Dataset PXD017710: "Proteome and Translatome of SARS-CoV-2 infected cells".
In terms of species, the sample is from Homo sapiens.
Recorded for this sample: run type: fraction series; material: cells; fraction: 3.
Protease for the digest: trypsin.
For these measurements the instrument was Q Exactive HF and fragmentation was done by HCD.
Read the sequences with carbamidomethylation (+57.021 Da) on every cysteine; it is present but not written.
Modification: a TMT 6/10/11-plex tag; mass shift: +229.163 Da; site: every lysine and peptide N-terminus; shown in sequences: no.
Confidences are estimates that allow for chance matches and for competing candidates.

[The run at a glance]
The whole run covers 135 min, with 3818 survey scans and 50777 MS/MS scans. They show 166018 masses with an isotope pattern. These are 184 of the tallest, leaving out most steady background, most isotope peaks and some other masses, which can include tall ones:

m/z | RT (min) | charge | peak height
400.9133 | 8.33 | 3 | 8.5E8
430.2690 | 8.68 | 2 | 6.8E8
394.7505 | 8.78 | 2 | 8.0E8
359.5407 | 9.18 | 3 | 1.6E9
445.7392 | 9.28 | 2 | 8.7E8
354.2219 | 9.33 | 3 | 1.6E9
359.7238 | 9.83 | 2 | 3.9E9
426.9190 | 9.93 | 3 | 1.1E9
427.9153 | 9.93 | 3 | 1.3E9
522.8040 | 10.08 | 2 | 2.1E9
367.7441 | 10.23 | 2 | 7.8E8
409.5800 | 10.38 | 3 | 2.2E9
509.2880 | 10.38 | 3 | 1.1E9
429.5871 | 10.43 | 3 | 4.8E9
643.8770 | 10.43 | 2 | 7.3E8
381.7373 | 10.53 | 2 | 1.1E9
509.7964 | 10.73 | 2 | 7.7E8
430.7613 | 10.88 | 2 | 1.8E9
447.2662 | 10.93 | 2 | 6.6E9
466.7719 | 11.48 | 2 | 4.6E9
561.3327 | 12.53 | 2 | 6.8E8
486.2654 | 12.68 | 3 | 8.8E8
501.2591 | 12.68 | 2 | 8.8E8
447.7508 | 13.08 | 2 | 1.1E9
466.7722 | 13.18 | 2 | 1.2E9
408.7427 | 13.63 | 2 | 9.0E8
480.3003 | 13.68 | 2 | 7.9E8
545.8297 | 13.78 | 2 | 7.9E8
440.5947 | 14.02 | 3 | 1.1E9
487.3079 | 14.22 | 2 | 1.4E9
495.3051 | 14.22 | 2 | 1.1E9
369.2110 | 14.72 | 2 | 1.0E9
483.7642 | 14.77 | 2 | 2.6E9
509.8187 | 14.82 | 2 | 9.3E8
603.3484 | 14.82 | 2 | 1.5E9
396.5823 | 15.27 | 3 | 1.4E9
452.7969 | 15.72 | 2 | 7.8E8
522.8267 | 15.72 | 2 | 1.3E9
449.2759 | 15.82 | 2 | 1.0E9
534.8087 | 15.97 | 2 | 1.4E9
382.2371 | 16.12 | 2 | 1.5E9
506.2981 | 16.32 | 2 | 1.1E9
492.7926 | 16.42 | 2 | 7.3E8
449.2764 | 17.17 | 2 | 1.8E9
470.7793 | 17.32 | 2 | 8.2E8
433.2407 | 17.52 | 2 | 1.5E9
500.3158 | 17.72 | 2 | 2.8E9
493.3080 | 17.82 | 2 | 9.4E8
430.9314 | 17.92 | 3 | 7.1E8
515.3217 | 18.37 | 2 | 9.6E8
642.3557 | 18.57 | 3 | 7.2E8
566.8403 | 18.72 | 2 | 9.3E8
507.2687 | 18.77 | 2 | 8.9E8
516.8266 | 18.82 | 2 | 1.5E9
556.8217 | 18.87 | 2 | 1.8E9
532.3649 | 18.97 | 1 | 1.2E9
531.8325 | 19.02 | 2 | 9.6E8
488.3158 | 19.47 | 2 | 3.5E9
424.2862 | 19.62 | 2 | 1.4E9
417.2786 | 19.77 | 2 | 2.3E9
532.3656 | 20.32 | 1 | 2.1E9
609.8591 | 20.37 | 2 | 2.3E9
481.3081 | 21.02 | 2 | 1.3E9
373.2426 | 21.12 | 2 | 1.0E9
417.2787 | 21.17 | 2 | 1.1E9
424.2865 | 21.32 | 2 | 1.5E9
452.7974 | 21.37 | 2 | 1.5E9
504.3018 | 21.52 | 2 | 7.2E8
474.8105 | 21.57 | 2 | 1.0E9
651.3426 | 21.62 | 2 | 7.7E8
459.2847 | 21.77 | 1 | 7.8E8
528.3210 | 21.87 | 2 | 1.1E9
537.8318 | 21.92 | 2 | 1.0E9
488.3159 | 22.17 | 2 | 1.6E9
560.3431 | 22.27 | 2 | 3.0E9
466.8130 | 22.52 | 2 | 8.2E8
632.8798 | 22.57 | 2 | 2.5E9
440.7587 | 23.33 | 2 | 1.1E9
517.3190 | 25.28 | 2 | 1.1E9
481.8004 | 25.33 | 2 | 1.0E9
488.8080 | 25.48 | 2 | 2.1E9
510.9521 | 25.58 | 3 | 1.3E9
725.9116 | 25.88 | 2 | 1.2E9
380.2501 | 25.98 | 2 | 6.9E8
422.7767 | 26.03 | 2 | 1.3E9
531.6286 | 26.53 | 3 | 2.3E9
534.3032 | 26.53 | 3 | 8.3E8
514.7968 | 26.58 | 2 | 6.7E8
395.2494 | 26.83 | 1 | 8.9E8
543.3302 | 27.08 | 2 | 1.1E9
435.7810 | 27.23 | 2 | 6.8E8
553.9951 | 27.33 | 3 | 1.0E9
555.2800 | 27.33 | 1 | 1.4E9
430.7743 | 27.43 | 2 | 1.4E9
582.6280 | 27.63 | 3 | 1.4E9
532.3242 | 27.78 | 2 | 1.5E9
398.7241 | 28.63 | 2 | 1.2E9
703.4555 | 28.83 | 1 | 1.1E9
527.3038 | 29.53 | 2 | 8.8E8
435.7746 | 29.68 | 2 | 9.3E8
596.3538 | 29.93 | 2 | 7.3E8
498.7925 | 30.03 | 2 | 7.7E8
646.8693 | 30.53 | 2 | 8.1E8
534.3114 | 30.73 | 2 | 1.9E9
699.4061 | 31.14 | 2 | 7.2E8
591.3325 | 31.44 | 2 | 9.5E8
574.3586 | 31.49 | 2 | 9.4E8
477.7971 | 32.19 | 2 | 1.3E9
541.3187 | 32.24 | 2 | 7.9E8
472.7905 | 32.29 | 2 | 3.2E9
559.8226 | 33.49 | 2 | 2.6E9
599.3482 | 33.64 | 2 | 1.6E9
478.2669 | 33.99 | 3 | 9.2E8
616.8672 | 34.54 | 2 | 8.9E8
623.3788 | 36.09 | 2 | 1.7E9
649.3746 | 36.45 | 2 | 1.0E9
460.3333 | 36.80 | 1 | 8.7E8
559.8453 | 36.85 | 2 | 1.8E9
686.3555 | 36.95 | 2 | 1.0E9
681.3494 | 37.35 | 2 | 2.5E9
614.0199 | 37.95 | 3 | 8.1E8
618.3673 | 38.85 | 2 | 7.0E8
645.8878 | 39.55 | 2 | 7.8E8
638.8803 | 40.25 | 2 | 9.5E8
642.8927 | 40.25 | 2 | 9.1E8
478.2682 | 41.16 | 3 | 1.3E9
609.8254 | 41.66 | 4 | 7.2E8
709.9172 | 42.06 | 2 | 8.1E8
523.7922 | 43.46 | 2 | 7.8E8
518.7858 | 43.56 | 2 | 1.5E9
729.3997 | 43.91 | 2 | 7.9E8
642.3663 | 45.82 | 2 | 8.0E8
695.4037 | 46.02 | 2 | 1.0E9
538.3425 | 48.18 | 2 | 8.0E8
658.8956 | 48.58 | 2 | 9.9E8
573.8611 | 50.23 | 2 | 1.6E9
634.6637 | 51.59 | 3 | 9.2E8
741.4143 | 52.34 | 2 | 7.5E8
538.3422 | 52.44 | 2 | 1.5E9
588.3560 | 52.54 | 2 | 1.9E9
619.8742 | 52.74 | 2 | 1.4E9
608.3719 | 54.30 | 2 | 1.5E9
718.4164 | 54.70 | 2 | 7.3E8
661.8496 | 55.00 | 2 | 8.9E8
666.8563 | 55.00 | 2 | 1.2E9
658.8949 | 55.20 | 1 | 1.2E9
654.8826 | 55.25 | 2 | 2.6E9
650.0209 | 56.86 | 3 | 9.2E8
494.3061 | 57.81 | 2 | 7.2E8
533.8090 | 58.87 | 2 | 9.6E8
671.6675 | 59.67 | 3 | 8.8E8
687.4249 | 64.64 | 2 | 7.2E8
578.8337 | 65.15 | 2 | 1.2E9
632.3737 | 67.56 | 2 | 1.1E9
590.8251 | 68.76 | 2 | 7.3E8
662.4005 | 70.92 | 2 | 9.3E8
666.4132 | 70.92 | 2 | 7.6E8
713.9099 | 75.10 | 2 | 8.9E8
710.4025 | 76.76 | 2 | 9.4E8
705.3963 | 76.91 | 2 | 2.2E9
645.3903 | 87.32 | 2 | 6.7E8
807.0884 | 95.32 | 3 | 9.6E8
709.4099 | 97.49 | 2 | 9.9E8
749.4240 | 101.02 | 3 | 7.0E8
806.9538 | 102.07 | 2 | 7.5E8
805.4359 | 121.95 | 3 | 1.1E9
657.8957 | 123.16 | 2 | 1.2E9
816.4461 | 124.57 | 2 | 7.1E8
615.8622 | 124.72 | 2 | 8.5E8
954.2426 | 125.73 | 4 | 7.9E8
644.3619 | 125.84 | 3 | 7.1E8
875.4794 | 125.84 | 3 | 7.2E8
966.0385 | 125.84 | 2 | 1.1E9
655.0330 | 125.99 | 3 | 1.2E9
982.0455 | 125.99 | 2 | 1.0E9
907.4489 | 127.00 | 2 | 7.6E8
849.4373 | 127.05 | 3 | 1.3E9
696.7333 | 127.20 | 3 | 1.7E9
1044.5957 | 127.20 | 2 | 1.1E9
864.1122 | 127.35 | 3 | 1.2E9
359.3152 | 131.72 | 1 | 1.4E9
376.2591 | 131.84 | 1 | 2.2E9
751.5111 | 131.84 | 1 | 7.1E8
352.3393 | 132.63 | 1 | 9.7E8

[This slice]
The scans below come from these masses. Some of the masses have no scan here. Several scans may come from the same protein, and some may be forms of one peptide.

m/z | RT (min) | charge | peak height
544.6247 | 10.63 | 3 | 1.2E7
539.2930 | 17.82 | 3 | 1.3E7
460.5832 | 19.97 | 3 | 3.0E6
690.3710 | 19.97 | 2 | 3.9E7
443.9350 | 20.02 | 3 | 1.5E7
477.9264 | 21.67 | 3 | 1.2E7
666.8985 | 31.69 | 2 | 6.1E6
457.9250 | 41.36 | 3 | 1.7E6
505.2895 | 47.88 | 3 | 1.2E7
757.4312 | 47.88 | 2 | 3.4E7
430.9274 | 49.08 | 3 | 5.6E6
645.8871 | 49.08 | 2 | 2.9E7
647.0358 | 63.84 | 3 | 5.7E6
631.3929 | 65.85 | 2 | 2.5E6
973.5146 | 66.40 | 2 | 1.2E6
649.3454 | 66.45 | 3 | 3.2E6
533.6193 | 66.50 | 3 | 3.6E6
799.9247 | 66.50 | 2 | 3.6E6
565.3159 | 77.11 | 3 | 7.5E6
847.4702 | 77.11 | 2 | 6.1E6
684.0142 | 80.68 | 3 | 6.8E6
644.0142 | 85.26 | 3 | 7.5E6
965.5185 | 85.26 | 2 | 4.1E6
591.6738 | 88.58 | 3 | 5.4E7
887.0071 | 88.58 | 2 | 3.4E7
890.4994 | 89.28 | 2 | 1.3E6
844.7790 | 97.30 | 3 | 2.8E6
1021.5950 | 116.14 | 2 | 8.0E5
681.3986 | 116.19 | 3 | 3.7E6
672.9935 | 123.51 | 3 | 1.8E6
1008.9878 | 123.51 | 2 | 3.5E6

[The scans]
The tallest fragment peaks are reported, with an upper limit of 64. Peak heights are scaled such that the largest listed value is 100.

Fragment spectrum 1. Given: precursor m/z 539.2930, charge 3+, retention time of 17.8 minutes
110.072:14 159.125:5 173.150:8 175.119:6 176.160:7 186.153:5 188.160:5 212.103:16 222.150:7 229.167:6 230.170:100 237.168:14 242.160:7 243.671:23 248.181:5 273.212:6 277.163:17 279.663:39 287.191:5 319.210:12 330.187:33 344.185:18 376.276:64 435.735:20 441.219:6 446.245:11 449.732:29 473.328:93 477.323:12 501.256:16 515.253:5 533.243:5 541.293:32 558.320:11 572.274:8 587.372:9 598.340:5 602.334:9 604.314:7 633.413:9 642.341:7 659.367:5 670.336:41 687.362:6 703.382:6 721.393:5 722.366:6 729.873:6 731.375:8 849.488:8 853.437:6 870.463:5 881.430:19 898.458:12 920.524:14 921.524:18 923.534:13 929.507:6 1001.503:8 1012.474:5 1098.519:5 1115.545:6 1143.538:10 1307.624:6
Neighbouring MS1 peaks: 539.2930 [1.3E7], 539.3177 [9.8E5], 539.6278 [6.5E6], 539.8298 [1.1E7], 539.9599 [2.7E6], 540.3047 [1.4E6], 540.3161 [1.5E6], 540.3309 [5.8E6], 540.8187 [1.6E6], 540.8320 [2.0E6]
Interpretation: GRDEPNMNPK
Reliability: 99%
Assignments:
| m/z | ion |
|---|---|
| 376.28 | y1 |
| 473.33 | y2 |
| 237.17 | y2++ |
| 587.37 | y3 |
| 929.51 | y6 |
| 287.19 | b1 |
| 222.15 | b2++ |
| 558.32 | b3 |
| 279.66 | b3++ |
| 687.36 | b4 |
| 344.19 | b4++ |
| 898.46 | b6 |
| 449.73 | b6++ |
| 515.25 | b7++ |
| 1143.54 | b8 |
| 572.27 | b8++ |
| 541.29 | b3-NH3 |
| 670.34 | b4-NH3 |
| 881.43 | b6-NH3 |
| 441.22 | b6-NH3++ |
| 1012.47 | b7-NH3 |
| 659.37 | a4 |
| 870.46 | a6 |
| 1115.55 | a8 |
| 212.10 | PN internal |
| 230.17 | intact tag |

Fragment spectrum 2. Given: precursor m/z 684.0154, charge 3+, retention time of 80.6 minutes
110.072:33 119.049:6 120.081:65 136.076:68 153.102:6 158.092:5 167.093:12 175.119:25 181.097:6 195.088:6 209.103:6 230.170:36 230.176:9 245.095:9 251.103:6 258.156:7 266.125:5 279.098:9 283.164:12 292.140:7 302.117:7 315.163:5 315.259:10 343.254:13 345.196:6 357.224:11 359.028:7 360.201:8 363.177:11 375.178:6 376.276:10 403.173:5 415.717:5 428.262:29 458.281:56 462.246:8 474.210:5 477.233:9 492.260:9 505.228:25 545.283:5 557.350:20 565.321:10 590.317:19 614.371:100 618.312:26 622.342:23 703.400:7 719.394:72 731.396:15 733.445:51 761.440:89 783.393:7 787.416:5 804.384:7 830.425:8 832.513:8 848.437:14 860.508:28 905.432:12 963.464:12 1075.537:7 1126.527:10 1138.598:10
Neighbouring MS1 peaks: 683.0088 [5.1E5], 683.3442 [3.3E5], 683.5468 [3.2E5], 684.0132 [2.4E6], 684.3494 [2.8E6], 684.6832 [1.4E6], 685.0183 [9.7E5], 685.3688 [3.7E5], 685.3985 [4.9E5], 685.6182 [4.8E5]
Interpretation: IDVGFVYDEPGHAVM[Oxidation]R
Reliability: 99%
Assignments:
| m/z | ion |
|---|---|
| 175.12 | y1 |
| 492.26 | y4 |
| 315.16 | y5++ |
| 783.39 | y7 |
| 343.25 | b1 |
| 458.28 | b2 |
| 557.35 | b3 |
| 614.37 | b4 |
| 761.44 | b5 |
| 860.51 | b6 |
| 1138.60 | b8 |
| 158.09 | y1-NH3 |
| 258.16 | y2-CH4SO |
| 357.22 | y3-CH4SO |
| 428.26 | y4-CH4SO |
| 565.32 | y5-CH4SO |
| 283.16 | y5-CH4SO++ |
| 622.34 | y6-CH4SO |
| 719.39 | y7-CH4SO |
| 848.44 | y8-CH4SO |
| 963.46 | y9-CH4SO |
| 505.23 | y9-H2O++ |
| 1126.53 | y10-CH4SO |
| 315.26 | a1 |
| 733.45 | a5 |
| 832.51 | a6 |
| 167.09 | GH-CO internal |
| 195.09 | GH internal |
| 209.10 | HA internal |
| 251.10 | YD-CO internal |
| 266.13 | GHA internal |
| 279.10 | YD internal |
| 292.14 | PGH internal |
| 363.18 | PGHA internal |
| 462.25 | PGHAV internal |
| 110.07 | imm(H) |
| 120.08 | imm(F) |
| 136.08 | imm(Y) |
| 230.17 | intact tag |

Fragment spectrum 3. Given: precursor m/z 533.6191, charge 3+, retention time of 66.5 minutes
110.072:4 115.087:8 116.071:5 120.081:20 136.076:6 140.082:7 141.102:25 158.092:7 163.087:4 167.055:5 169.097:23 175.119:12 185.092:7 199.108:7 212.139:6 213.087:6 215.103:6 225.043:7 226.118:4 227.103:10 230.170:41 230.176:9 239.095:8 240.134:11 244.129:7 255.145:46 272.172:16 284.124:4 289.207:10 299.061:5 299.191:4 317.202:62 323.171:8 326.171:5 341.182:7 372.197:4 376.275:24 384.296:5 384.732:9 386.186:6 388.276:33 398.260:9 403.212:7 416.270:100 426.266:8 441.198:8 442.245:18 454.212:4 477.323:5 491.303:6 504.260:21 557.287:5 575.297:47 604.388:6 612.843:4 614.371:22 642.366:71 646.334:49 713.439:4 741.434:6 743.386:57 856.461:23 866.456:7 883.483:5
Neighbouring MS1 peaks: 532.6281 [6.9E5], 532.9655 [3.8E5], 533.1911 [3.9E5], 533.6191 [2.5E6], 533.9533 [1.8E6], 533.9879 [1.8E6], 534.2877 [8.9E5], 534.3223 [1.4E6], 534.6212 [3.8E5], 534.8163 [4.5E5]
Interpretation: SVPEVDPAATMPR
Reliability: 99%
Assignments:
| m/z | ion |
|---|---|
| 175.12 | y1 |
| 272.17 | y2 |
| 403.21 | y3 |
| 504.26 | y4 |
| 575.30 | y5 |
| 646.33 | y6 |
| 743.39 | y7 |
| 372.20 | y7++ |
| 317.20 | b1 |
| 416.27 | b2 |
| 642.37 | b4 |
| 741.43 | b5 |
| 856.46 | b6 |
| 158.09 | y1-NH3 |
| 255.15 | y2-NH3 |
| 386.19 | y3-NH3 |
| 557.29 | y5-H2O |
| 398.26 | b2-H2O |
| 289.21 | a1 |
| 388.28 | a2 |
| 614.37 | a4 |
| 713.44 | a5 |
| 141.10 | PA-CO internal |
| 169.10 | PA internal |
| 185.09 | DP-CO internal |
| 199.11 | PE-CO internal |
| 213.09 | DP internal |
| 215.10 | VD internal |
| 226.12 | AAT-H2O internal |
| 227.10 | PE internal |
| 240.13 | PAA internal |
| 244.13 | AAT internal |
| 284.12 | DPA internal |
| 326.17 | VPE internal |
| 341.18 | PAAT internal |
| 441.20 | PEVD internal |
| 230.17 | intact tag |

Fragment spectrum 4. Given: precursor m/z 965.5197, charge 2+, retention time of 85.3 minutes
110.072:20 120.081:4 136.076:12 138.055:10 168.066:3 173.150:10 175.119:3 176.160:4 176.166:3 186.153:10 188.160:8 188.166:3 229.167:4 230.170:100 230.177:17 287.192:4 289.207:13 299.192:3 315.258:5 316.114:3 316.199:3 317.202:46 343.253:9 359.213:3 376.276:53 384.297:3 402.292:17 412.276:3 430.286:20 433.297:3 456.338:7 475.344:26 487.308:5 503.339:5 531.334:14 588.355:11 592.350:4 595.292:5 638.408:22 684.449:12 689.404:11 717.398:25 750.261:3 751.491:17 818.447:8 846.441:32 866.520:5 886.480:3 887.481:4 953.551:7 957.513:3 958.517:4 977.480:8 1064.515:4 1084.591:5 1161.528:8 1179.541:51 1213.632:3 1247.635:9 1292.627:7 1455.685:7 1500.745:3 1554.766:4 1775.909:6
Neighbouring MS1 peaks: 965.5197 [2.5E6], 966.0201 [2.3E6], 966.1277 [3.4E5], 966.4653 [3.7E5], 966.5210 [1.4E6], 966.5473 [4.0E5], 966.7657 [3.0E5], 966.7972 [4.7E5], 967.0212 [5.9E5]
Interpretation: SITGEEMSDIYVK
Reliability: 99%
Assignments:
| m/z | ion |
|---|---|
| 376.28 | y1 |
| 475.34 | y2 |
| 638.41 | y3 |
| 751.49 | y4 |
| 866.52 | y5 |
| 953.55 | y6 |
| 1084.59 | y7 |
| 1213.63 | y8 |
| 1500.75 | y11 |
| 317.20 | b1 |
| 430.29 | b2 |
| 531.33 | b3 |
| 588.36 | b4 |
| 717.40 | b5 |
| 846.44 | b6 |
| 977.48 | b7 |
| 1064.52 | b8 |
| 1179.54 | b9 |
| 1292.63 | b10 |
| 1455.69 | b11 |
| 1554.77 | b12 |
| 412.28 | b2-H2O |
| 1161.53 | b9-H2O |
| 289.21 | a1 |
| 402.29 | a2 |
| 503.34 | a3 |
| 689.40 | a5 |
| 818.45 | a6 |
| 316.11 | GEE internal |
| 136.08 | imm(Y) |
| 230.17 | intact tag |

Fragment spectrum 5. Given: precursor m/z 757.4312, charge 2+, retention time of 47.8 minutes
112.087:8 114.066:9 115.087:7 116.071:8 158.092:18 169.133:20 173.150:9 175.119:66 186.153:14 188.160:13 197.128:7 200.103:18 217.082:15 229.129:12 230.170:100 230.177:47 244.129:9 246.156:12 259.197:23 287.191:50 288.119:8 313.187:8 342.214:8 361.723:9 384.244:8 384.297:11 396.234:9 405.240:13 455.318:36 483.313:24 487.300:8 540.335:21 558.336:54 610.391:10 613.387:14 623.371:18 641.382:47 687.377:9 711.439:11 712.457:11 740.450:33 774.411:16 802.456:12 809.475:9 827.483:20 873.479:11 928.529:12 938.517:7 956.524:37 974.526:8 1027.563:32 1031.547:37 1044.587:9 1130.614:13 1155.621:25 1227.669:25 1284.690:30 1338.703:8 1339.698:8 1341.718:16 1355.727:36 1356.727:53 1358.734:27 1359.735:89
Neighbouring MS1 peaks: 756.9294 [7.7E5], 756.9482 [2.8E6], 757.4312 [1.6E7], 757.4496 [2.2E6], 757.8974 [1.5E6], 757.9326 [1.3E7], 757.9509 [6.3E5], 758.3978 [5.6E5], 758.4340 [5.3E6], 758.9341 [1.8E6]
Interpretation: GPVGTVSEAQLAR
Reliability: 99%
Assignments:
| m/z | ion |
|---|---|
| 175.12 | y1 |
| 246.16 | y2 |
| 487.30 | y4 |
| 558.34 | y5 |
| 687.38 | y6 |
| 774.41 | y7 |
| 873.48 | y8 |
| 974.53 | y9 |
| 1031.55 | y10 |
| 1130.61 | y11 |
| 1227.67 | y12 |
| 287.19 | b1 |
| 384.24 | b2 |
| 483.31 | b3 |
| 540.34 | b4 |
| 641.38 | b5 |
| 740.45 | b6 |
| 827.48 | b7 |
| 956.52 | b8 |
| 1027.56 | b9 |
| 1155.62 | b10 |
| 158.09 | y1-NH3 |
| 229.13 | y2-NH3 |
| 342.21 | y3-NH3 |
| 623.37 | b5-H2O |
| 809.48 | b7-H2O |
| 938.52 | b8-H2O |
| 259.20 | a1 |
| 455.32 | a3 |
| 613.39 | a5 |
| 712.46 | a6 |
| 928.53 | a8 |
| 169.13 | PV-CO internal |
| 197.13 | PV internal |
| 200.10 | AQ internal |
| 217.08 | SE internal |
| 288.12 | SEA internal |
| 313.19 | AQL internal |
| 112.09 | imm(R-NH3) |
| 230.17 | intact tag |

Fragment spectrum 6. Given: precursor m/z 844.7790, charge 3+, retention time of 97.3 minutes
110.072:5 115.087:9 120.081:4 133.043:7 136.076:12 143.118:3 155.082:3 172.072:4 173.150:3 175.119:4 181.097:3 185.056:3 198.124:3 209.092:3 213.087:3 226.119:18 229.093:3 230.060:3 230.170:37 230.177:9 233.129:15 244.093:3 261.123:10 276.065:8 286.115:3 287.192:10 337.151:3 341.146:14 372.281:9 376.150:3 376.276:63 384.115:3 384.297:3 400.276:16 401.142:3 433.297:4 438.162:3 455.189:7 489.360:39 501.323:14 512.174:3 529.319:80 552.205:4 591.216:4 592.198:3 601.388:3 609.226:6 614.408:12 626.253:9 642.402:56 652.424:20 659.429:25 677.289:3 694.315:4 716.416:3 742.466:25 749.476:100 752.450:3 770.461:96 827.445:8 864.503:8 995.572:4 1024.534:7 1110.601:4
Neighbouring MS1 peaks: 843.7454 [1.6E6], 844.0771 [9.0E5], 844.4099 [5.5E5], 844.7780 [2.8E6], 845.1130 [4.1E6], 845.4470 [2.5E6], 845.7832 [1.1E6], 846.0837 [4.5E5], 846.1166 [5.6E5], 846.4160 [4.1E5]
Interpretation: GLELQPQDNNGLCDPYIK
Reliability: 99%
Assignments:
| m/z | ion |
|---|---|
| 376.28 | y1 |
| 489.36 | y2 |
| 652.42 | y3 |
| 749.48 | y4 |
| 864.50 | y5 |
| 1024.53 | y6 |
| 287.19 | b1 |
| 400.28 | b2 |
| 529.32 | b3 |
| 642.40 | b4 |
| 770.46 | b5 |
| 995.57 | b7 |
| 1110.60 | b8 |
| 752.45 | b5-H2O |
| 372.28 | a2 |
| 501.32 | a3 |
| 614.41 | a4 |
| 742.47 | a5 |
| 172.07 | NG internal |
| 198.12 | QP-CO internal |
| 213.09 | DP internal |
| 226.12 | QP internal |
| 229.09 | NN internal |
| 233.13 | PY-CO internal |
| 244.09 | QD internal |
| 261.12 | PY internal |
| 276.07 | CD internal |
| 286.12 | NNG internal |
| 341.15 | PQD internal |
| 376.15 | DPY internal |
| 401.14 | DNNG internal |
| 455.19 | PQDN internal |
| 626.25 | PQDNNG internal |
| 133.04 | imm(C(cam)) |
| 136.08 | imm(Y) |
| 230.17 | intact tag |

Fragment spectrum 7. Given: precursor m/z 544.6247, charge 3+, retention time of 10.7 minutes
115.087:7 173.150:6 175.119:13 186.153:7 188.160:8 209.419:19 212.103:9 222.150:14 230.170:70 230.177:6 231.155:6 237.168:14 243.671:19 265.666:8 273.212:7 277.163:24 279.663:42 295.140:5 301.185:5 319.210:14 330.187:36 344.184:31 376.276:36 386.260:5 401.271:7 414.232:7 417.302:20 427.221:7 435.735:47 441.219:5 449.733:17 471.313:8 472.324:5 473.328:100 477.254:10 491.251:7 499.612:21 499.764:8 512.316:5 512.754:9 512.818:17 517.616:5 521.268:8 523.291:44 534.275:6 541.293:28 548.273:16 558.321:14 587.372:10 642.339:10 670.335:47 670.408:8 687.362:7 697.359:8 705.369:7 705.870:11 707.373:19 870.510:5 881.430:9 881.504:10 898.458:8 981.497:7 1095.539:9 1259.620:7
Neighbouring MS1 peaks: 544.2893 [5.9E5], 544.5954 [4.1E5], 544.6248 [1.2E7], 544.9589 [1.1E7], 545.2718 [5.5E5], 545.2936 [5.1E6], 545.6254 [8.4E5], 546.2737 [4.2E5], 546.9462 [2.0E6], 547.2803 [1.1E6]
Relative to scan 1, the neutral mass is about 16.00 Da heavier. Shared peaks include scan 1's b4, b4++, b6, b6++, y1, y2, y2++ and y3.
Interpretation: GRDEPNM[Oxidation]NPK
Reliability: 99%
Assignments:
| m/z | ion |
|---|---|
| 376.28 | y1 |
| 473.33 | y2 |
| 237.17 | y2++ |
| 587.37 | y3 |
| 222.15 | b2++ |
| 558.32 | b3 |
| 279.66 | b3++ |
| 687.36 | b4 |
| 344.18 | b4++ |
| 898.46 | b6 |
| 449.73 | b6++ |
| 670.41 | y4-CH4SO |
| 881.50 | y6-CH4SO |
| 541.29 | b3-NH3 |
| 670.34 | b4-NH3 |
| 881.43 | b6-NH3 |
| 441.22 | b6-NH3++ |
| 981.50 | b7-CH4SO |
| 1095.54 | b8-CH4SO |
| 523.29 | p-CH4SO+++ |
| 230.17 | intact tag |

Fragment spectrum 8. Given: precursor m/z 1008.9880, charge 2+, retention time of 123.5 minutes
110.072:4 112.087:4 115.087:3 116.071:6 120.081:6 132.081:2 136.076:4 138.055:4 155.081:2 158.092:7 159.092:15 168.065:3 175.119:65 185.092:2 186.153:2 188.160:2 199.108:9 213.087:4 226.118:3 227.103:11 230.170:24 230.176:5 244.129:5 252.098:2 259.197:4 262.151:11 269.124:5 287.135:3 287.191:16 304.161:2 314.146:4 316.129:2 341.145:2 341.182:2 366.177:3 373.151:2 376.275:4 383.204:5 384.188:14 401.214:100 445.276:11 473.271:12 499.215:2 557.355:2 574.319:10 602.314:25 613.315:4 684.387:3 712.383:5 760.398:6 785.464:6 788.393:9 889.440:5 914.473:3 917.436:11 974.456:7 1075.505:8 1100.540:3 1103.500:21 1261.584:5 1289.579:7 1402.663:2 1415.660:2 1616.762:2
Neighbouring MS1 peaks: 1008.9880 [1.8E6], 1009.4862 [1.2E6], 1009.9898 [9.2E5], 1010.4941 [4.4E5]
Interpretation: GWEWEGEWIVDPER
Reliability: 99%
Assignments:
| m/z | ion |
|---|---|
| 175.12 | y1 |
| 304.16 | y2 |
| 401.21 | y3 |
| 914.47 | y7 |
| 1100.54 | y9 |
| 1415.66 | y11 |
| 287.19 | b1 |
| 473.27 | b2 |
| 602.31 | b3 |
| 788.39 | b4 |
| 917.44 | b5 |
| 974.46 | b6 |
| 1103.50 | b7 |
| 1289.58 | b8 |
| 1402.66 | b9 |
| 1616.76 | b11 |
| 158.09 | y1-NH3 |
| 287.14 | y2-NH3 |
| 383.20 | y3-H2O |
| 384.19 | y3-NH3 |
| 499.22 | y4-NH3 |
| 259.20 | a1 |
| 445.28 | a2 |
| 574.32 | a3 |
| 760.40 | a4 |
| 889.44 | a5 |
| 1075.51 | a7 |
| 1261.58 | a8 |
| 185.09 | DP-CO internal |
| 199.11 | PE-CO internal |
| 213.09 | DP internal |
| 227.10 | PE internal |
| 316.13 | WE internal |
| 373.15 | WEG internal |
| 112.09 | imm(R-NH3) |
| 159.09 | imm(W) |
| 230.17 | intact tag |

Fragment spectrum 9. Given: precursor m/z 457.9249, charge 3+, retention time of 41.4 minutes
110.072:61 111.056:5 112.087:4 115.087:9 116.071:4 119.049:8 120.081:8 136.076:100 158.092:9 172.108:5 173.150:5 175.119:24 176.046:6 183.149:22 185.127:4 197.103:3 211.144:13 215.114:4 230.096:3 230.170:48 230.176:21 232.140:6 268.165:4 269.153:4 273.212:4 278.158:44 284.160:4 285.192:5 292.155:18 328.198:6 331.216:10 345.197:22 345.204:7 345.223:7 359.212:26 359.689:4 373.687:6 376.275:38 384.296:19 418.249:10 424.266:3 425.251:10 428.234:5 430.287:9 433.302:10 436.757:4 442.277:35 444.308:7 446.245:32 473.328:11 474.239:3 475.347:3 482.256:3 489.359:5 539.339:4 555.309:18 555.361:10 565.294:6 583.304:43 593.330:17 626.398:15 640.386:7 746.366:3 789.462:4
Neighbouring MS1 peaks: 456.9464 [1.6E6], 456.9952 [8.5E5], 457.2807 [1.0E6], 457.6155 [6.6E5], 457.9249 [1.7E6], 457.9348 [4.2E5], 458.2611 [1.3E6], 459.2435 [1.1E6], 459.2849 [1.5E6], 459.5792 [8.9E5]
Interpretation: ESHYALPLGR
Reliability: 99%
Assignments:
| m/z | ion |
|---|---|
| 175.12 | y1 |
| 232.14 | y2 |
| 345.22 | y3 |
| 442.28 | y4 |
| 555.36 | y5 |
| 626.40 | y6 |
| 789.46 | y7 |
| 359.21 | b1 |
| 446.25 | b2 |
| 583.30 | b3 |
| 292.16 | b3++ |
| 746.37 | b4 |
| 373.69 | b4++ |
| 158.09 | y1-NH3 |
| 215.11 | y2-NH3 |
| 328.20 | y3-NH3 |
| 424.27 | y4-H2O |
| 425.25 | y4-NH3 |
| 428.23 | b2-H2O |
| 565.29 | b3-H2O |
| 331.22 | a1 |
| 418.25 | a2 |
| 555.31 | a3 |
| 183.15 | LP-CO internal |
| 185.13 | AL internal |
| 211.14 | LP internal |
| 268.17 | PLG internal |
| 110.07 | imm(H) |
| 112.09 | imm(R-NH3) |
| 136.08 | imm(Y) |
| 230.17 | intact tag |

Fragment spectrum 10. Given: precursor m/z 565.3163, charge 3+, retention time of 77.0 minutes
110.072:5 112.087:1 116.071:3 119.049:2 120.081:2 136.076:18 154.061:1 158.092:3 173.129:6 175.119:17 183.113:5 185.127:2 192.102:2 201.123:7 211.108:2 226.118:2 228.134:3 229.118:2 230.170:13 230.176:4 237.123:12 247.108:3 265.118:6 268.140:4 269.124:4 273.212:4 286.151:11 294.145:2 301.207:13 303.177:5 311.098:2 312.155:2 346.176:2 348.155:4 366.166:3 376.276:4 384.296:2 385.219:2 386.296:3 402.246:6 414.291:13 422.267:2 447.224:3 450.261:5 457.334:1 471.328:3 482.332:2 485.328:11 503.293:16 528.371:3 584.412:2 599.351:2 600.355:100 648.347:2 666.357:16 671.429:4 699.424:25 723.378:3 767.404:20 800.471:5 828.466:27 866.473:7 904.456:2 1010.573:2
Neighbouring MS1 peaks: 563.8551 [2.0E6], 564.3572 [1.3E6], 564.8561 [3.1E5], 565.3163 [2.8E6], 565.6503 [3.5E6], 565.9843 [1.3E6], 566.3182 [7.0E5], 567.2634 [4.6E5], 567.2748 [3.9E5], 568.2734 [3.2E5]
Interpretation: ALADVEVTYTVQR
Reliability: 99%
Assignments:
| m/z | ion |
|---|---|
| 175.12 | y1 |
| 303.18 | y2 |
| 402.25 | y3 |
| 503.29 | y4 |
| 666.36 | y5 |
| 767.40 | y6 |
| 866.47 | y7 |
| 301.21 | b1 |
| 414.29 | b2 |
| 485.33 | b3 |
| 600.36 | b4 |
| 699.42 | b5 |
| 828.47 | b6 |
| 158.09 | y1-NH3 |
| 286.15 | y2-NH3 |
| 385.22 | y3-NH3 |
| 648.35 | y5-H2O |
| 1010.57 | b8-H2O |
| 273.21 | a1 |
| 386.30 | a2 |
| 457.33 | a3 |
| 671.43 | a5 |
| 800.47 | a6 |
| 173.13 | VT-CO internal |
| 183.11 | VT-H2O internal |
| 185.13 | LA internal |
| 201.12 | VT internal |
| 211.11 | VE-H2O internal |
| 228.13 | VQ internal |
| 229.12 | VE internal |
| 237.12 | TY-CO internal |
| 247.11 | TY-H2O internal |
| 265.12 | TY internal |
| 348.16 | TYT-H2O internal |
| 366.17 | TYT internal |
| 112.09 | imm(R-NH3) |
| 136.08 | imm(Y) |
| 230.17 | intact tag |

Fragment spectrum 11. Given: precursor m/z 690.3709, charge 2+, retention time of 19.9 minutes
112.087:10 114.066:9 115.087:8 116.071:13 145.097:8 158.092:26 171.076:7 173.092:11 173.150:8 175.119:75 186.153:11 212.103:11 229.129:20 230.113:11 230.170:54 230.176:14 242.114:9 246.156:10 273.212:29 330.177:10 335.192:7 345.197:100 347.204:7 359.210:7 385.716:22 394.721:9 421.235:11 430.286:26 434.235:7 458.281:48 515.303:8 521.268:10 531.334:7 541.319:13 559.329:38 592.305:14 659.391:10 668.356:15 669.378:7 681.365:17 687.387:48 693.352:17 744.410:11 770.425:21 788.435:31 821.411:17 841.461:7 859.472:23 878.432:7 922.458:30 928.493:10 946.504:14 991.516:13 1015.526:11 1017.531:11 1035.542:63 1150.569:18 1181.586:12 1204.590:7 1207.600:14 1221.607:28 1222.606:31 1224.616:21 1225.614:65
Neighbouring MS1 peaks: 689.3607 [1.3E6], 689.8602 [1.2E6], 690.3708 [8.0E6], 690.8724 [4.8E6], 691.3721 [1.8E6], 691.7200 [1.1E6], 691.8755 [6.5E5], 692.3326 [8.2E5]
Interpretation: DLTQTASSTAR
Reliability: 99%
Assignments:
| m/z | ion |
|---|---|
| 175.12 | y1 |
| 246.16 | y2 |
| 347.20 | y3 |
| 434.24 | y4 |
| 521.27 | y5 |
| 592.31 | y6 |
| 693.35 | y7 |
| 821.41 | y8 |
| 922.46 | y9 |
| 1035.54 | y10 |
| 345.20 | b1 |
| 458.28 | b2 |
| 559.33 | b3 |
| 687.39 | b4 |
| 788.44 | b5 |
| 859.47 | b6 |
| 946.50 | b7 |
| 158.09 | y1-NH3 |
| 229.13 | y2-NH3 |
| 330.18 | y3-NH3 |
| 1017.53 | y10-H2O |
| 541.32 | b3-H2O |
| 669.38 | b4-H2O |
| 770.43 | b5-H2O |
| 841.46 | b6-H2O |
| 928.49 | b7-H2O |
| 1015.53 | b8-H2O |
| 430.29 | a2 |
| 531.33 | a3 |
| 659.39 | a4 |
| 681.37 | p-H2O++ |
| 145.10 | TA-CO internal |
| 173.09 | TA internal |
| 212.10 | TQ-H2O internal |
| 230.11 | TQ internal |
| 112.09 | imm(R-NH3) |
| 230.17 | intact tag |

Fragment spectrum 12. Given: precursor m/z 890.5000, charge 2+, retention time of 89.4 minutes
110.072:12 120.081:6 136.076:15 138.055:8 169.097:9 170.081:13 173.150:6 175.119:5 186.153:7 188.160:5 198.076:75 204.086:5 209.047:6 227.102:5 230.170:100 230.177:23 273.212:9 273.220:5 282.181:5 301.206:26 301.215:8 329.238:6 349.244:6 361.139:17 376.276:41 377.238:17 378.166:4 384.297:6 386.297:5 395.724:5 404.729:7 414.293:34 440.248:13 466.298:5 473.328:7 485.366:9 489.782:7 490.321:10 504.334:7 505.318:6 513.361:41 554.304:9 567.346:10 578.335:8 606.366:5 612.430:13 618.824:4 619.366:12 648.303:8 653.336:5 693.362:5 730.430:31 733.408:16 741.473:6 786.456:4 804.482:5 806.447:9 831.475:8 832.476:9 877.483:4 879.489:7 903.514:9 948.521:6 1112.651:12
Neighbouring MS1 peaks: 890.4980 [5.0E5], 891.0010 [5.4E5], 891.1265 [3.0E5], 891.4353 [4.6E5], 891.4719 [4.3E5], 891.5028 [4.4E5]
Interpretation: FLENVAAAETEK
Reliability: 99%
Assignments:
| m/z | ion |
|---|---|
| 376.28 | y1 |
| 505.32 | y2 |
| 606.37 | y3 |
| 806.45 | y5 |
| 877.48 | y6 |
| 948.52 | y7 |
| 377.24 | b1 |
| 490.32 | b2 |
| 619.37 | b3 |
| 733.41 | b4 |
| 832.48 | b5 |
| 903.51 | b6 |
| 349.24 | a1 |
| 804.48 | a5 |
| 120.08 | imm(F) |
| 230.17 | intact tag |

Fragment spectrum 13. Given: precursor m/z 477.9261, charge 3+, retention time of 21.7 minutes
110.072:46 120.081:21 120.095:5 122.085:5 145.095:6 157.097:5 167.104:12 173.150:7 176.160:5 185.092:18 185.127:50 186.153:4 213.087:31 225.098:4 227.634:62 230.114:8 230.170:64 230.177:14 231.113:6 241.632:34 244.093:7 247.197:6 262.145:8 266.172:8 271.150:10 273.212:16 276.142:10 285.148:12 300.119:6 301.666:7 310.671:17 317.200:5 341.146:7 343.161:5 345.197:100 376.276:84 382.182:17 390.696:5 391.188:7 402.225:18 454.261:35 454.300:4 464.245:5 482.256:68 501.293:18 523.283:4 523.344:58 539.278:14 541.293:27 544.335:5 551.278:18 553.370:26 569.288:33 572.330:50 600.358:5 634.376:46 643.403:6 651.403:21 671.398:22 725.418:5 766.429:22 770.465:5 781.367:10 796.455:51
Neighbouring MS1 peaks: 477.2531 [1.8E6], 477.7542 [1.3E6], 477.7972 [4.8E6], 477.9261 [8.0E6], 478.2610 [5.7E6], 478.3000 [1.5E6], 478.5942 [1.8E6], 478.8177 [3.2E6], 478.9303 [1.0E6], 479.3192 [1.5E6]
Interpretation: DHSPDQFK
Reliability: 99%
Assignments:
| m/z | ion |
|---|---|
| 376.28 | y1 |
| 523.34 | y2 |
| 651.40 | y3 |
| 766.43 | y4 |
| 345.20 | b1 |
| 482.26 | b2 |
| 241.63 | b2++ |
| 569.29 | b3 |
| 285.15 | b3++ |
| 781.37 | b5 |
| 391.19 | b5++ |
| 634.38 | y3-NH3 |
| 464.25 | b2-H2O |
| 551.28 | b3-H2O |
| 276.14 | b3-H2O++ |
| 382.18 | b5-H2O++ |
| 317.20 | a1 |
| 454.26 | a2 |
| 541.29 | a3 |
| 157.10 | SP-CO internal |
| 185.09 | SP internal |
| 213.09 | PD internal |
| 225.10 | HS internal |
| 244.09 | DQ internal |
| 300.12 | SPD internal |
| 341.15 | PDQ internal |
| 110.07 | imm(H) |
| 120.08 | imm(F) |
| 230.17 | intact tag |

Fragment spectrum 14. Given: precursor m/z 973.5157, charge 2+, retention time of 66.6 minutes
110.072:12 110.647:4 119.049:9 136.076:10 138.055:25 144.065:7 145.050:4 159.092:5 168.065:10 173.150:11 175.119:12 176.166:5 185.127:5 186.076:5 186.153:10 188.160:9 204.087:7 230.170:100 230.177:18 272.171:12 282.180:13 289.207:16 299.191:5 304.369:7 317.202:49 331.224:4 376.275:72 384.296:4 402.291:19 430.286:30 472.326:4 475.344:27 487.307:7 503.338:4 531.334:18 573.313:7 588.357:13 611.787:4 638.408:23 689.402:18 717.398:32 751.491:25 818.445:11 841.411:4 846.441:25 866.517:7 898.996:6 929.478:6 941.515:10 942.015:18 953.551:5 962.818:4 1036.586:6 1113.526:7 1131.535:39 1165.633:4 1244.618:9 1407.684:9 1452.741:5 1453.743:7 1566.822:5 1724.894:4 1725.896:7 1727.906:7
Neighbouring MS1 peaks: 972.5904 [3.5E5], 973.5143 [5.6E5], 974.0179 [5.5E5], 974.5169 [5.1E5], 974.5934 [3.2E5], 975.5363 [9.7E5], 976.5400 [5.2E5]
Relative to scan 4, the neutral mass is about 15.99 Da heavier. Recurring here: scan 4's b5, b6, y1, y2, y3, y4, y5 and y6.
Interpretation: SITGEEM[Oxidation]SDIYVK
Reliability: 99%
Assignments:
| m/z | ion |
|---|---|
| 376.28 | y1 |
| 475.34 | y2 |
| 638.41 | y3 |
| 751.49 | y4 |
| 866.52 | y5 |
| 953.55 | y6 |
| 317.20 | b1 |
| 430.29 | b2 |
| 531.33 | b3 |
| 588.36 | b4 |
| 717.40 | b5 |
| 846.44 | b6 |
| 1036.59 | y7-CH4SO |
| 1165.63 | y8-CH4SO |
| 1452.74 | y11-CH4SO |
| 929.48 | b7-CH4SO |
| 1131.54 | b9-CH4SO |
| 1244.62 | b10-CH4SO |
| 1407.68 | b11-CH4SO |
| 289.21 | a1 |
| 402.29 | a2 |
| 503.34 | a3 |
| 689.40 | a5 |
| 818.45 | a6 |
| 941.52 | p-CH4SO++ |
| 136.08 | imm(Y) |
| 230.17 | intact tag |
| 942.02 | p-CH4SO++ isotope |
| 1453.74 | y11-CH4SO isotope |

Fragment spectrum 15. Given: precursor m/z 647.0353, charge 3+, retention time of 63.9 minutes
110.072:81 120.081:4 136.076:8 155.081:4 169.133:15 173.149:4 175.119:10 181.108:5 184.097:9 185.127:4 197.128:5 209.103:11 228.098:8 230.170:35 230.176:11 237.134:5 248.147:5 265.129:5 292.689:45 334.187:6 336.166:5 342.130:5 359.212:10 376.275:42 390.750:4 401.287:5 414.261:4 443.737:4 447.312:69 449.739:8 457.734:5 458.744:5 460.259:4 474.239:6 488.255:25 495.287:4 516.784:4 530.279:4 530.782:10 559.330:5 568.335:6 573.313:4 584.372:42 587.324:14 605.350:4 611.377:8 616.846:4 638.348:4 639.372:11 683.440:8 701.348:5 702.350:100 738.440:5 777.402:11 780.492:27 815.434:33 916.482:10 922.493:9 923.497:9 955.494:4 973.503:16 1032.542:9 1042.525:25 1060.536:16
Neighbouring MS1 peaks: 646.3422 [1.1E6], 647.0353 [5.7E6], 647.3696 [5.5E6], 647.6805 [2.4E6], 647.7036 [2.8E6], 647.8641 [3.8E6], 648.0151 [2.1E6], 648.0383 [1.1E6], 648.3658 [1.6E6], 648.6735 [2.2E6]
Interpretation: EEVDLTGSVPVHAK
Reliability: 99%
Assignments:
| m/z | ion |
|---|---|
| 376.28 | y1 |
| 447.31 | y2 |
| 584.37 | y3 |
| 292.69 | y3++ |
| 683.44 | y4 |
| 780.49 | y5 |
| 390.75 | y5++ |
| 359.21 | b1 |
| 488.26 | b2 |
| 587.32 | b3 |
| 702.35 | b4 |
| 815.43 | b5 |
| 916.48 | b6 |
| 973.50 | b7 |
| 1060.54 | b8 |
| 955.49 | b7-H2O |
| 1042.53 | b8-H2O |
| 460.26 | a2 |
| 559.33 | a3 |
| 1032.54 | a8 |
| 169.13 | VP-CO internal |
| 181.11 | HA-CO internal |
| 197.13 | VP internal |
| 209.10 | HA internal |
| 237.13 | VH internal |
| 334.19 | PVH internal |
| 110.07 | imm(H) |
| 230.17 | intact tag |

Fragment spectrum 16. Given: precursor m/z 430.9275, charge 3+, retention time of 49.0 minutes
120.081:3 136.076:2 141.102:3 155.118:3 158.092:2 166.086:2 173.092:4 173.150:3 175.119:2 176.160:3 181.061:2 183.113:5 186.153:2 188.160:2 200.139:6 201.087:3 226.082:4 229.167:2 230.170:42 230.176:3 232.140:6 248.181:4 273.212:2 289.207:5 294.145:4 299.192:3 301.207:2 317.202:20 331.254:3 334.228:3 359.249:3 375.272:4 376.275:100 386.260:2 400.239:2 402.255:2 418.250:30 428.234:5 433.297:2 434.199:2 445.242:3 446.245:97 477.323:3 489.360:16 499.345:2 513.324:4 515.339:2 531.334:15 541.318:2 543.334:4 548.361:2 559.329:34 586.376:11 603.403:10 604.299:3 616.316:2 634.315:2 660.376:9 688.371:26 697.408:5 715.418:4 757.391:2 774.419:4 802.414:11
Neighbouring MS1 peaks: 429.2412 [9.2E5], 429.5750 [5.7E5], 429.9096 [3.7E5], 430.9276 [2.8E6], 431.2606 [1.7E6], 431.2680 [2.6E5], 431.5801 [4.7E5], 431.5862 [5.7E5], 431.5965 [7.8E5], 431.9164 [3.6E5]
Interpretation: SELENIK
Reliability: 99%
Assignments:
| m/z | ion |
|---|---|
| 376.28 | y1 |
| 489.36 | y2 |
| 603.40 | y3 |
| 317.20 | b1 |
| 446.25 | b2 |
| 559.33 | b3 |
| 688.37 | b4 |
| 802.41 | b5 |
| 359.25 | y1-NH3 |
| 586.38 | y3-NH3 |
| 715.42 | y4-NH3 |
| 428.23 | b2-H2O |
| 541.32 | b3-H2O |
| 289.21 | a1 |
| 418.25 | a2 |
| 531.33 | a3 |
| 660.38 | a4 |
| 774.42 | a5 |
| 230.17 | intact tag |

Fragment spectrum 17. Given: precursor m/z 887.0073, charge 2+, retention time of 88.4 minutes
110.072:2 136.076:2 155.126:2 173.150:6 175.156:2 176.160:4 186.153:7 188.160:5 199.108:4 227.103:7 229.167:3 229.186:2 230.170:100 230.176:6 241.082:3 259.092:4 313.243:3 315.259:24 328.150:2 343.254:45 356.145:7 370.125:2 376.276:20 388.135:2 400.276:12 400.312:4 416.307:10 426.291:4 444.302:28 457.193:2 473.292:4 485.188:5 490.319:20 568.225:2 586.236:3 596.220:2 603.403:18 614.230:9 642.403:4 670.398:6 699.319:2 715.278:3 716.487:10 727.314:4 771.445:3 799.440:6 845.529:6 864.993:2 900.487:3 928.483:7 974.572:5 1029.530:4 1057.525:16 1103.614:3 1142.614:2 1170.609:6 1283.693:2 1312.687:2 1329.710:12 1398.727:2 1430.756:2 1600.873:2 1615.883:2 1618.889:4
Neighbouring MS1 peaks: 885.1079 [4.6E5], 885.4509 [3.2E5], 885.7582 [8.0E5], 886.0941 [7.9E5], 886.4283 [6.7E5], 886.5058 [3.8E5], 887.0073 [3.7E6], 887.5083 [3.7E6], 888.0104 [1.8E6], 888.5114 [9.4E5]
Interpretation: LTPEEEEILNK
Reliability: 99%
Assignments:
| m/z | ion |
|---|---|
| 376.28 | y1 |
| 490.32 | y2 |
| 603.40 | y3 |
| 716.49 | y4 |
| 845.53 | y5 |
| 974.57 | y6 |
| 1103.61 | y7 |
| 1329.71 | y9 |
| 1430.76 | y10 |
| 343.25 | b1 |
| 444.30 | b2 |
| 670.40 | b4 |
| 799.44 | b5 |
| 928.48 | b6 |
| 1057.53 | b7 |
| 1170.61 | b8 |
| 1283.69 | b9 |
| 473.29 | y2-NH3 |
| 1312.69 | y9-NH3 |
| 426.29 | b2-H2O |
| 315.26 | a1 |
| 416.31 | a2 |
| 642.40 | a4 |
| 771.45 | a5 |
| 900.49 | a6 |
| 1029.53 | a7 |
| 1142.61 | a8 |
| 199.11 | TP internal |
| 227.10 | PE internal |
| 241.08 | EE-H2O internal |
| 259.09 | EE internal |
| 328.15 | TPE internal |
| 356.15 | PEE internal |
| 370.13 | EEE-H2O internal |
| 388.14 | EEE internal |
| 457.19 | TPEE internal |
| 485.19 | PEEE internal |
| 614.23 | PEEEE internal |
| 727.31 | PEEEEI internal |
| 230.17 | intact tag |

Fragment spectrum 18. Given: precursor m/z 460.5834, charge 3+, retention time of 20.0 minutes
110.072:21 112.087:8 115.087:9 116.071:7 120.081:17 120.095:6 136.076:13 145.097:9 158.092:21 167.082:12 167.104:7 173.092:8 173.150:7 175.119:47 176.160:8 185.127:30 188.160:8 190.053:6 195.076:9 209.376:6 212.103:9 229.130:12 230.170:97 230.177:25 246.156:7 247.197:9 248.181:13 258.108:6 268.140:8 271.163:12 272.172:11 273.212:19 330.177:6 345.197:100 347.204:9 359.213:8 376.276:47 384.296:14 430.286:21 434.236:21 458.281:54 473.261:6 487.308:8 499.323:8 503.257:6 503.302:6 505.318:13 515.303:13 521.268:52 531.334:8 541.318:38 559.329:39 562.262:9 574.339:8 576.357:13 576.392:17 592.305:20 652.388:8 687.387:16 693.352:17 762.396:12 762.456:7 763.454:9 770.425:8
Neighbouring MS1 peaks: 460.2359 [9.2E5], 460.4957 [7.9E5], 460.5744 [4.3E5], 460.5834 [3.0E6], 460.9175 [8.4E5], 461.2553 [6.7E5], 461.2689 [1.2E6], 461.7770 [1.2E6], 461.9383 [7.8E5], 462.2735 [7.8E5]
Same neutral mass as scan 11, in a different charge state and at about the same time. Recurring here: that scan's b4, y1, y2, y3, y4, y5, y6 and y7.
Interpretation: DLTQTASSTAR
Reliability: 99%
Assignments:
| m/z | ion |
|---|---|
| 175.12 | y1 |
| 246.16 | y2 |
| 347.20 | y3 |
| 434.24 | y4 |
| 521.27 | y5 |
| 592.31 | y6 |
| 693.35 | y7 |
| 345.20 | b1 |
| 458.28 | b2 |
| 559.33 | b3 |
| 687.39 | b4 |
| 158.09 | y1-NH3 |
| 229.13 | y2-NH3 |
| 330.18 | y3-NH3 |
| 503.26 | y5-H2O |
| 541.32 | b3-H2O |
| 770.43 | b5-H2O |
| 430.29 | a2 |
| 531.33 | a3 |
| 145.10 | TA-CO internal |
| 173.09 | TA internal |
| 112.09 | imm(R-NH3) |
| 230.17 | intact tag |

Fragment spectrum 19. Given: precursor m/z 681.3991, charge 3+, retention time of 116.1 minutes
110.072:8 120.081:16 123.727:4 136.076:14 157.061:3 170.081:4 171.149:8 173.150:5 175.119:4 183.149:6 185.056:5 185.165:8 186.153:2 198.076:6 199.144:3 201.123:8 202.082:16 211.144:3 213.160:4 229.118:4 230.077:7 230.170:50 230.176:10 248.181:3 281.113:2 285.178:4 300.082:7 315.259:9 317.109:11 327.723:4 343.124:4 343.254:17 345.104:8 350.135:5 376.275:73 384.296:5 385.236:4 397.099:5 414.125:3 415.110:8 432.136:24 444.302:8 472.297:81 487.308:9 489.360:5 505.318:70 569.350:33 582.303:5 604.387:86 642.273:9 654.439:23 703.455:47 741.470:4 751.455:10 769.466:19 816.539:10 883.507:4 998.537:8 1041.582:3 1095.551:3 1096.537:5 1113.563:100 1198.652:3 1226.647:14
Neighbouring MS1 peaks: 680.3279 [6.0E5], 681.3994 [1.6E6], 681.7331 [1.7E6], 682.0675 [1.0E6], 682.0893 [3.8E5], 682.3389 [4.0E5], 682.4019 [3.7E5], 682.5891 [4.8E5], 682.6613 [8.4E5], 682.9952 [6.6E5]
Interpretation: LEPISNDDLLVVEK
Reliability: 99%
Assignments:
| m/z | ion |
|---|---|
| 376.28 | y1 |
| 505.32 | y2 |
| 604.39 | y3 |
| 703.46 | y4 |
| 816.54 | y5 |
| 343.25 | b1 |
| 472.30 | b2 |
| 569.35 | b3 |
| 769.47 | b5 |
| 883.51 | b6 |
| 998.54 | b7 |
| 1113.56 | b8 |
| 1226.65 | b9 |
| 487.31 | y2-H2O |
| 751.46 | b5-H2O |
| 1095.55 | b8-H2O |
| 1096.54 | b8-NH3 |
| 315.26 | a1 |
| 444.30 | a2 |
| 741.47 | a5 |
| 1198.65 | a9 |
| 171.15 | VV-CO internal |
| 183.15 | PI-CO internal |
| 185.17 | LV-CO internal |
| 199.14 | VV internal |
| 201.12 | IS internal |
| 202.08 | SN internal |
| 211.14 | PI internal |
| 213.16 | LV internal |
| 229.12 | DL internal |
| 230.08 | ND internal |
| 317.11 | SND internal |
| 345.10 | NDD internal |
| 432.14 | SNDD internal |
| 642.27 | PISNDD internal |
| 230.17 | intact tag |

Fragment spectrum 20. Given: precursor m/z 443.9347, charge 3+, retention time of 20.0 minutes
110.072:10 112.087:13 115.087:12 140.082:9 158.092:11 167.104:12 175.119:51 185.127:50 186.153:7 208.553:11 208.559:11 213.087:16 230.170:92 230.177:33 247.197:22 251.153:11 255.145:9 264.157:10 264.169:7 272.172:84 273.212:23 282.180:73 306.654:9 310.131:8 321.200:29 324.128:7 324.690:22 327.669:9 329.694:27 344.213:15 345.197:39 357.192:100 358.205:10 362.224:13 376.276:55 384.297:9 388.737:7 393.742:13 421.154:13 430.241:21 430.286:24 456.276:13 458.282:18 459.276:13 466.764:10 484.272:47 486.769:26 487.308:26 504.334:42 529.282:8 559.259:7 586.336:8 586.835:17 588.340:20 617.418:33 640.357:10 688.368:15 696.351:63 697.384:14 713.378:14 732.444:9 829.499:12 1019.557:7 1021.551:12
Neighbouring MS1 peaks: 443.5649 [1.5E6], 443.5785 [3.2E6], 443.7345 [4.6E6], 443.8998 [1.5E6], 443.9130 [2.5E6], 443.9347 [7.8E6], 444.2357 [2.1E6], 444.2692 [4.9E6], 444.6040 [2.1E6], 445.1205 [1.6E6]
Interpretation: DRPDIQK
Reliability: 99%
Assignments:
| m/z | ion |
|---|---|
| 376.28 | y1 |
| 504.33 | y2 |
| 617.42 | y3 |
| 732.44 | y4 |
| 829.50 | y5 |
| 345.20 | b1 |
| 251.15 | b2++ |
| 713.38 | b4 |
| 357.19 | b4++ |
| 487.31 | y2-NH3 |
| 484.27 | b2-NH3 |
| 696.35 | b4-NH3 |
| 112.09 | imm(R-NH3) |
| 230.17 | intact tag |

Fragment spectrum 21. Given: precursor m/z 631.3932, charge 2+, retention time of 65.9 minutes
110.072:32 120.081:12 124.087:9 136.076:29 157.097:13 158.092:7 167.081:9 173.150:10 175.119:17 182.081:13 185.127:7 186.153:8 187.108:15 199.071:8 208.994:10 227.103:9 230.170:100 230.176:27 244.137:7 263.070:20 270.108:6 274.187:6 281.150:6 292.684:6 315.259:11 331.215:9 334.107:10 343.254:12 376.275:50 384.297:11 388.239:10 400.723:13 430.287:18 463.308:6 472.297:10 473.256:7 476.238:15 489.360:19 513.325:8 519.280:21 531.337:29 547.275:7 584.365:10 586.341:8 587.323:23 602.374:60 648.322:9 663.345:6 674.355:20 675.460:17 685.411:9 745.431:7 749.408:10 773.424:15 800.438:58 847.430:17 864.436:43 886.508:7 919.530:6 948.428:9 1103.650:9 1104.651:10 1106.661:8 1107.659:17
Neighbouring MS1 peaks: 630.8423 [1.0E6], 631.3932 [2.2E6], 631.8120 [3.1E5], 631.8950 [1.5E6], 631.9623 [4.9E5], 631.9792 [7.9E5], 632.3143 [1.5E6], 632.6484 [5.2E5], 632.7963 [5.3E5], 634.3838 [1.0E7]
Interpretation: LEDSVLK
Reliability: 99%
Assignments:
| m/z | ion |
|---|---|
| 376.28 | y1 |
| 489.36 | y2 |
| 675.46 | y4 |
| 919.53 | y6 |
| 343.25 | b1 |
| 472.30 | b2 |
| 587.32 | b3 |
| 674.36 | b4 |
| 773.42 | b5 |
| 886.51 | b6 |
| 315.26 | a1 |
| 745.43 | a5 |
| 230.17 | intact tag |

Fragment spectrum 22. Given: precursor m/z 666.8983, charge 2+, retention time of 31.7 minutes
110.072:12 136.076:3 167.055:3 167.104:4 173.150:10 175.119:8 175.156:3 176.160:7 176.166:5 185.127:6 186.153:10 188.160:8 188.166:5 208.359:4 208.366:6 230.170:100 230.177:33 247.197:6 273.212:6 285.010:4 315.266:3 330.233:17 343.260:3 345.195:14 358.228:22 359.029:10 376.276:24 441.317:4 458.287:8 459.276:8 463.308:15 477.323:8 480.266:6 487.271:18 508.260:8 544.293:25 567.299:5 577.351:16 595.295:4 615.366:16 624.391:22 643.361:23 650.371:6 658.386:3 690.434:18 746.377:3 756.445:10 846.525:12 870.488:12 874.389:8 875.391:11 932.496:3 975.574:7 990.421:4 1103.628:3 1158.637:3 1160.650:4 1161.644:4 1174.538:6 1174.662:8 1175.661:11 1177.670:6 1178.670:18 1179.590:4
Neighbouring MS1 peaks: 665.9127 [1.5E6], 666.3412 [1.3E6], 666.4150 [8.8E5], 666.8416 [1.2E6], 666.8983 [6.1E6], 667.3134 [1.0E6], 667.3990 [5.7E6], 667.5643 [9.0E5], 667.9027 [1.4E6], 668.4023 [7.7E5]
Interpretation: QEGVLNSK
Reliability: 99%
Assignments:
| m/z | ion |
|---|---|
| 376.28 | y1 |
| 463.31 | y2 |
| 577.35 | y3 |
| 690.43 | y4 |
| 846.53 | y6 |
| 975.57 | y7 |
| 358.23 | b1 |
| 487.27 | b2 |
| 544.29 | b3 |
| 643.36 | b4 |
| 756.45 | b5 |
| 870.49 | b6 |
| 330.23 | a1 |
| 459.28 | a2 |
| 615.37 | a4 |
| 658.39 | p-NH3++ |
| 230.17 | intact tag |

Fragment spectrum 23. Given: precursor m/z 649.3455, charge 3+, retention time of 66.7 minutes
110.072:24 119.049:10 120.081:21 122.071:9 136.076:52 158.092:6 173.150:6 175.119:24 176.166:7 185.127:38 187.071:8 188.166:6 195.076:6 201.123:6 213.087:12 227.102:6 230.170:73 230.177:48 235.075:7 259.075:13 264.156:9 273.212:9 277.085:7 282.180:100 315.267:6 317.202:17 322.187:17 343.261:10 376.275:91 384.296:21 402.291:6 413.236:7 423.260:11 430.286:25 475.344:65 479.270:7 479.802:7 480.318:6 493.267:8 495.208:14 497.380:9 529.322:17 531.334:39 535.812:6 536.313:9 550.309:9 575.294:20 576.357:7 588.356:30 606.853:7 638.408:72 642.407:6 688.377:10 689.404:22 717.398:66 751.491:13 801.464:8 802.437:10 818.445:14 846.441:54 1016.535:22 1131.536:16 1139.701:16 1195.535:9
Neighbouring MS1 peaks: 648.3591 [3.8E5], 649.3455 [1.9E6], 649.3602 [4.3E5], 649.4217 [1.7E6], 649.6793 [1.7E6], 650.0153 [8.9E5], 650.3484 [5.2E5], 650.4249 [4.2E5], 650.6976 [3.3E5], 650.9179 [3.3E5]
Same neutral mass as scan 14, at another charge and at about the same time. Shared peaks include scan 14's b3, b4, b5, b6, y1, y2, y3 and y4.
Interpretation: SITGEEM[Oxidation]SDIYVK
Reliability: 99%
Assignments:
| m/z | ion |
|---|---|
| 376.28 | y1 |
| 475.34 | y2 |
| 638.41 | y3 |
| 751.49 | y4 |
| 317.20 | b1 |
| 430.29 | b2 |
| 531.33 | b3 |
| 588.36 | b4 |
| 717.40 | b5 |
| 846.44 | b6 |
| 1195.54 | b9 |
| 1131.54 | b9-CH4SO |
| 402.29 | a2 |
| 689.40 | a5 |
| 818.45 | a6 |
| 187.07 | GE internal |
| 235.08 | M[Oxidation]S internal |
| 259.08 | EM[Oxidation]-H2O internal |
| 277.09 | EM[Oxidation] internal |
| 136.08 | imm(Y) |
| 230.17 | intact tag |

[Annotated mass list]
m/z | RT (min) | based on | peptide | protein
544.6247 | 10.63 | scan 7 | GRDEPNM[Oxidation]NPK | MYOF (or a close relative)
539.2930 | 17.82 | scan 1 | GRDEPNMNPK | MYOF (or a close relative)
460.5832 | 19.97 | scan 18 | DLTQTASSTAR | MYOF
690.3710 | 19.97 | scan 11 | DLTQTASSTAR | MYOF
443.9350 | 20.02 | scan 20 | DRPDIQK | MECR
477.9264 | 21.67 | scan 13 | DHSPDQFK | MECR
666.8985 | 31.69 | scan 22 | QEGVLNSK | THOP1
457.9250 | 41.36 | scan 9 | ESHYALPLGR | RPS8
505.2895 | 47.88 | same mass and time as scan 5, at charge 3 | GPVGTVSEAQLAR | MYOF
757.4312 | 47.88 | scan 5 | GPVGTVSEAQLAR | MYOF
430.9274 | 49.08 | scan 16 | SELENIK | SGPL1
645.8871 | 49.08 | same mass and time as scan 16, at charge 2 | SELENIK | SGPL1
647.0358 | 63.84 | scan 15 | EEVDLTGSVPVHAK | LARS2
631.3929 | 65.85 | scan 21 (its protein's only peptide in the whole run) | LEDSVLK | SDE2 (rests on one peptide)
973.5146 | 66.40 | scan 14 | SITGEEM[Oxidation]SDIYVK | MYOF
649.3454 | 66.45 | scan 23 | SITGEEM[Oxidation]SDIYVK | MYOF
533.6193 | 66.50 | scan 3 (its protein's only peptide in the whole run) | SVPEVDPAATMPR | TOM1L2 (rests on one peptide)
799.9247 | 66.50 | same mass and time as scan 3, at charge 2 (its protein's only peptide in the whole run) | SVPEVDPAATMPR | TOM1L2 (rests on one peptide)
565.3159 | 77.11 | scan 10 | ALADVEVTYTVQR | THOP1
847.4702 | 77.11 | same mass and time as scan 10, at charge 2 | ALADVEVTYTVQR | THOP1
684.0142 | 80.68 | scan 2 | IDVGFVYDEPGHAVM[Oxidation]R | MYOF
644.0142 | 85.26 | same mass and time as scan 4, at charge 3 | SITGEEMSDIYVK | MYOF
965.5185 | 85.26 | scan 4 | SITGEEMSDIYVK | MYOF
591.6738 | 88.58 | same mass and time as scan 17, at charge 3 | LTPEEEEILNK | RPS8
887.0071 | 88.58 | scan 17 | LTPEEEEILNK | RPS8
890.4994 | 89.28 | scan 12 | FLENVAAAETEK | FHOD1
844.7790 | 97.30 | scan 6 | GLELQPQDNNGLCDPYIK | MYOF
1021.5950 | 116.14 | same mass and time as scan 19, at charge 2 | LEPISNDDLLVVEK | MYOF
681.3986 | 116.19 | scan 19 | LEPISNDDLLVVEK | MYOF
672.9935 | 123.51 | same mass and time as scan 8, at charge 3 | GWEWEGEWIVDPER | MYOF
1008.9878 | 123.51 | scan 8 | GWEWEGEWIVDPER | MYOF

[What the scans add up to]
- Scans 1, 2, 4, 5, 6, 7, 8, 11, 14, 18, 19 and 23: 8 peptides of Myoferlin (MYOF, Q9NZM1). These scans cover residues 168-180, 282-297, 554-567, 904-917, 1030-1040, 1562-1579, 1806-1818 and 1986-1995 of its 2061 residues. 1 of the peptides could also come from a close relative.
- Scans 9 and 17: 2 peptides of Small ribosomal subunit protein eS8 (RPS8, P62241). These scans cover residues 114-123 and 129-139 of its 208 residues.
- Scans 10 and 22: 2 peptides of Thimet oligopeptidase (THOP1, P52888). These scans cover residues 67-79 and 629-636 of its 689 residues.
- Scans 13 and 20: 2 peptides of Enoyl-[acyl-carrier-protein] reductase, mitochondrial (MECR, Q9BV79). These scans cover residues 217-223 and 318-325 of its 373 residues.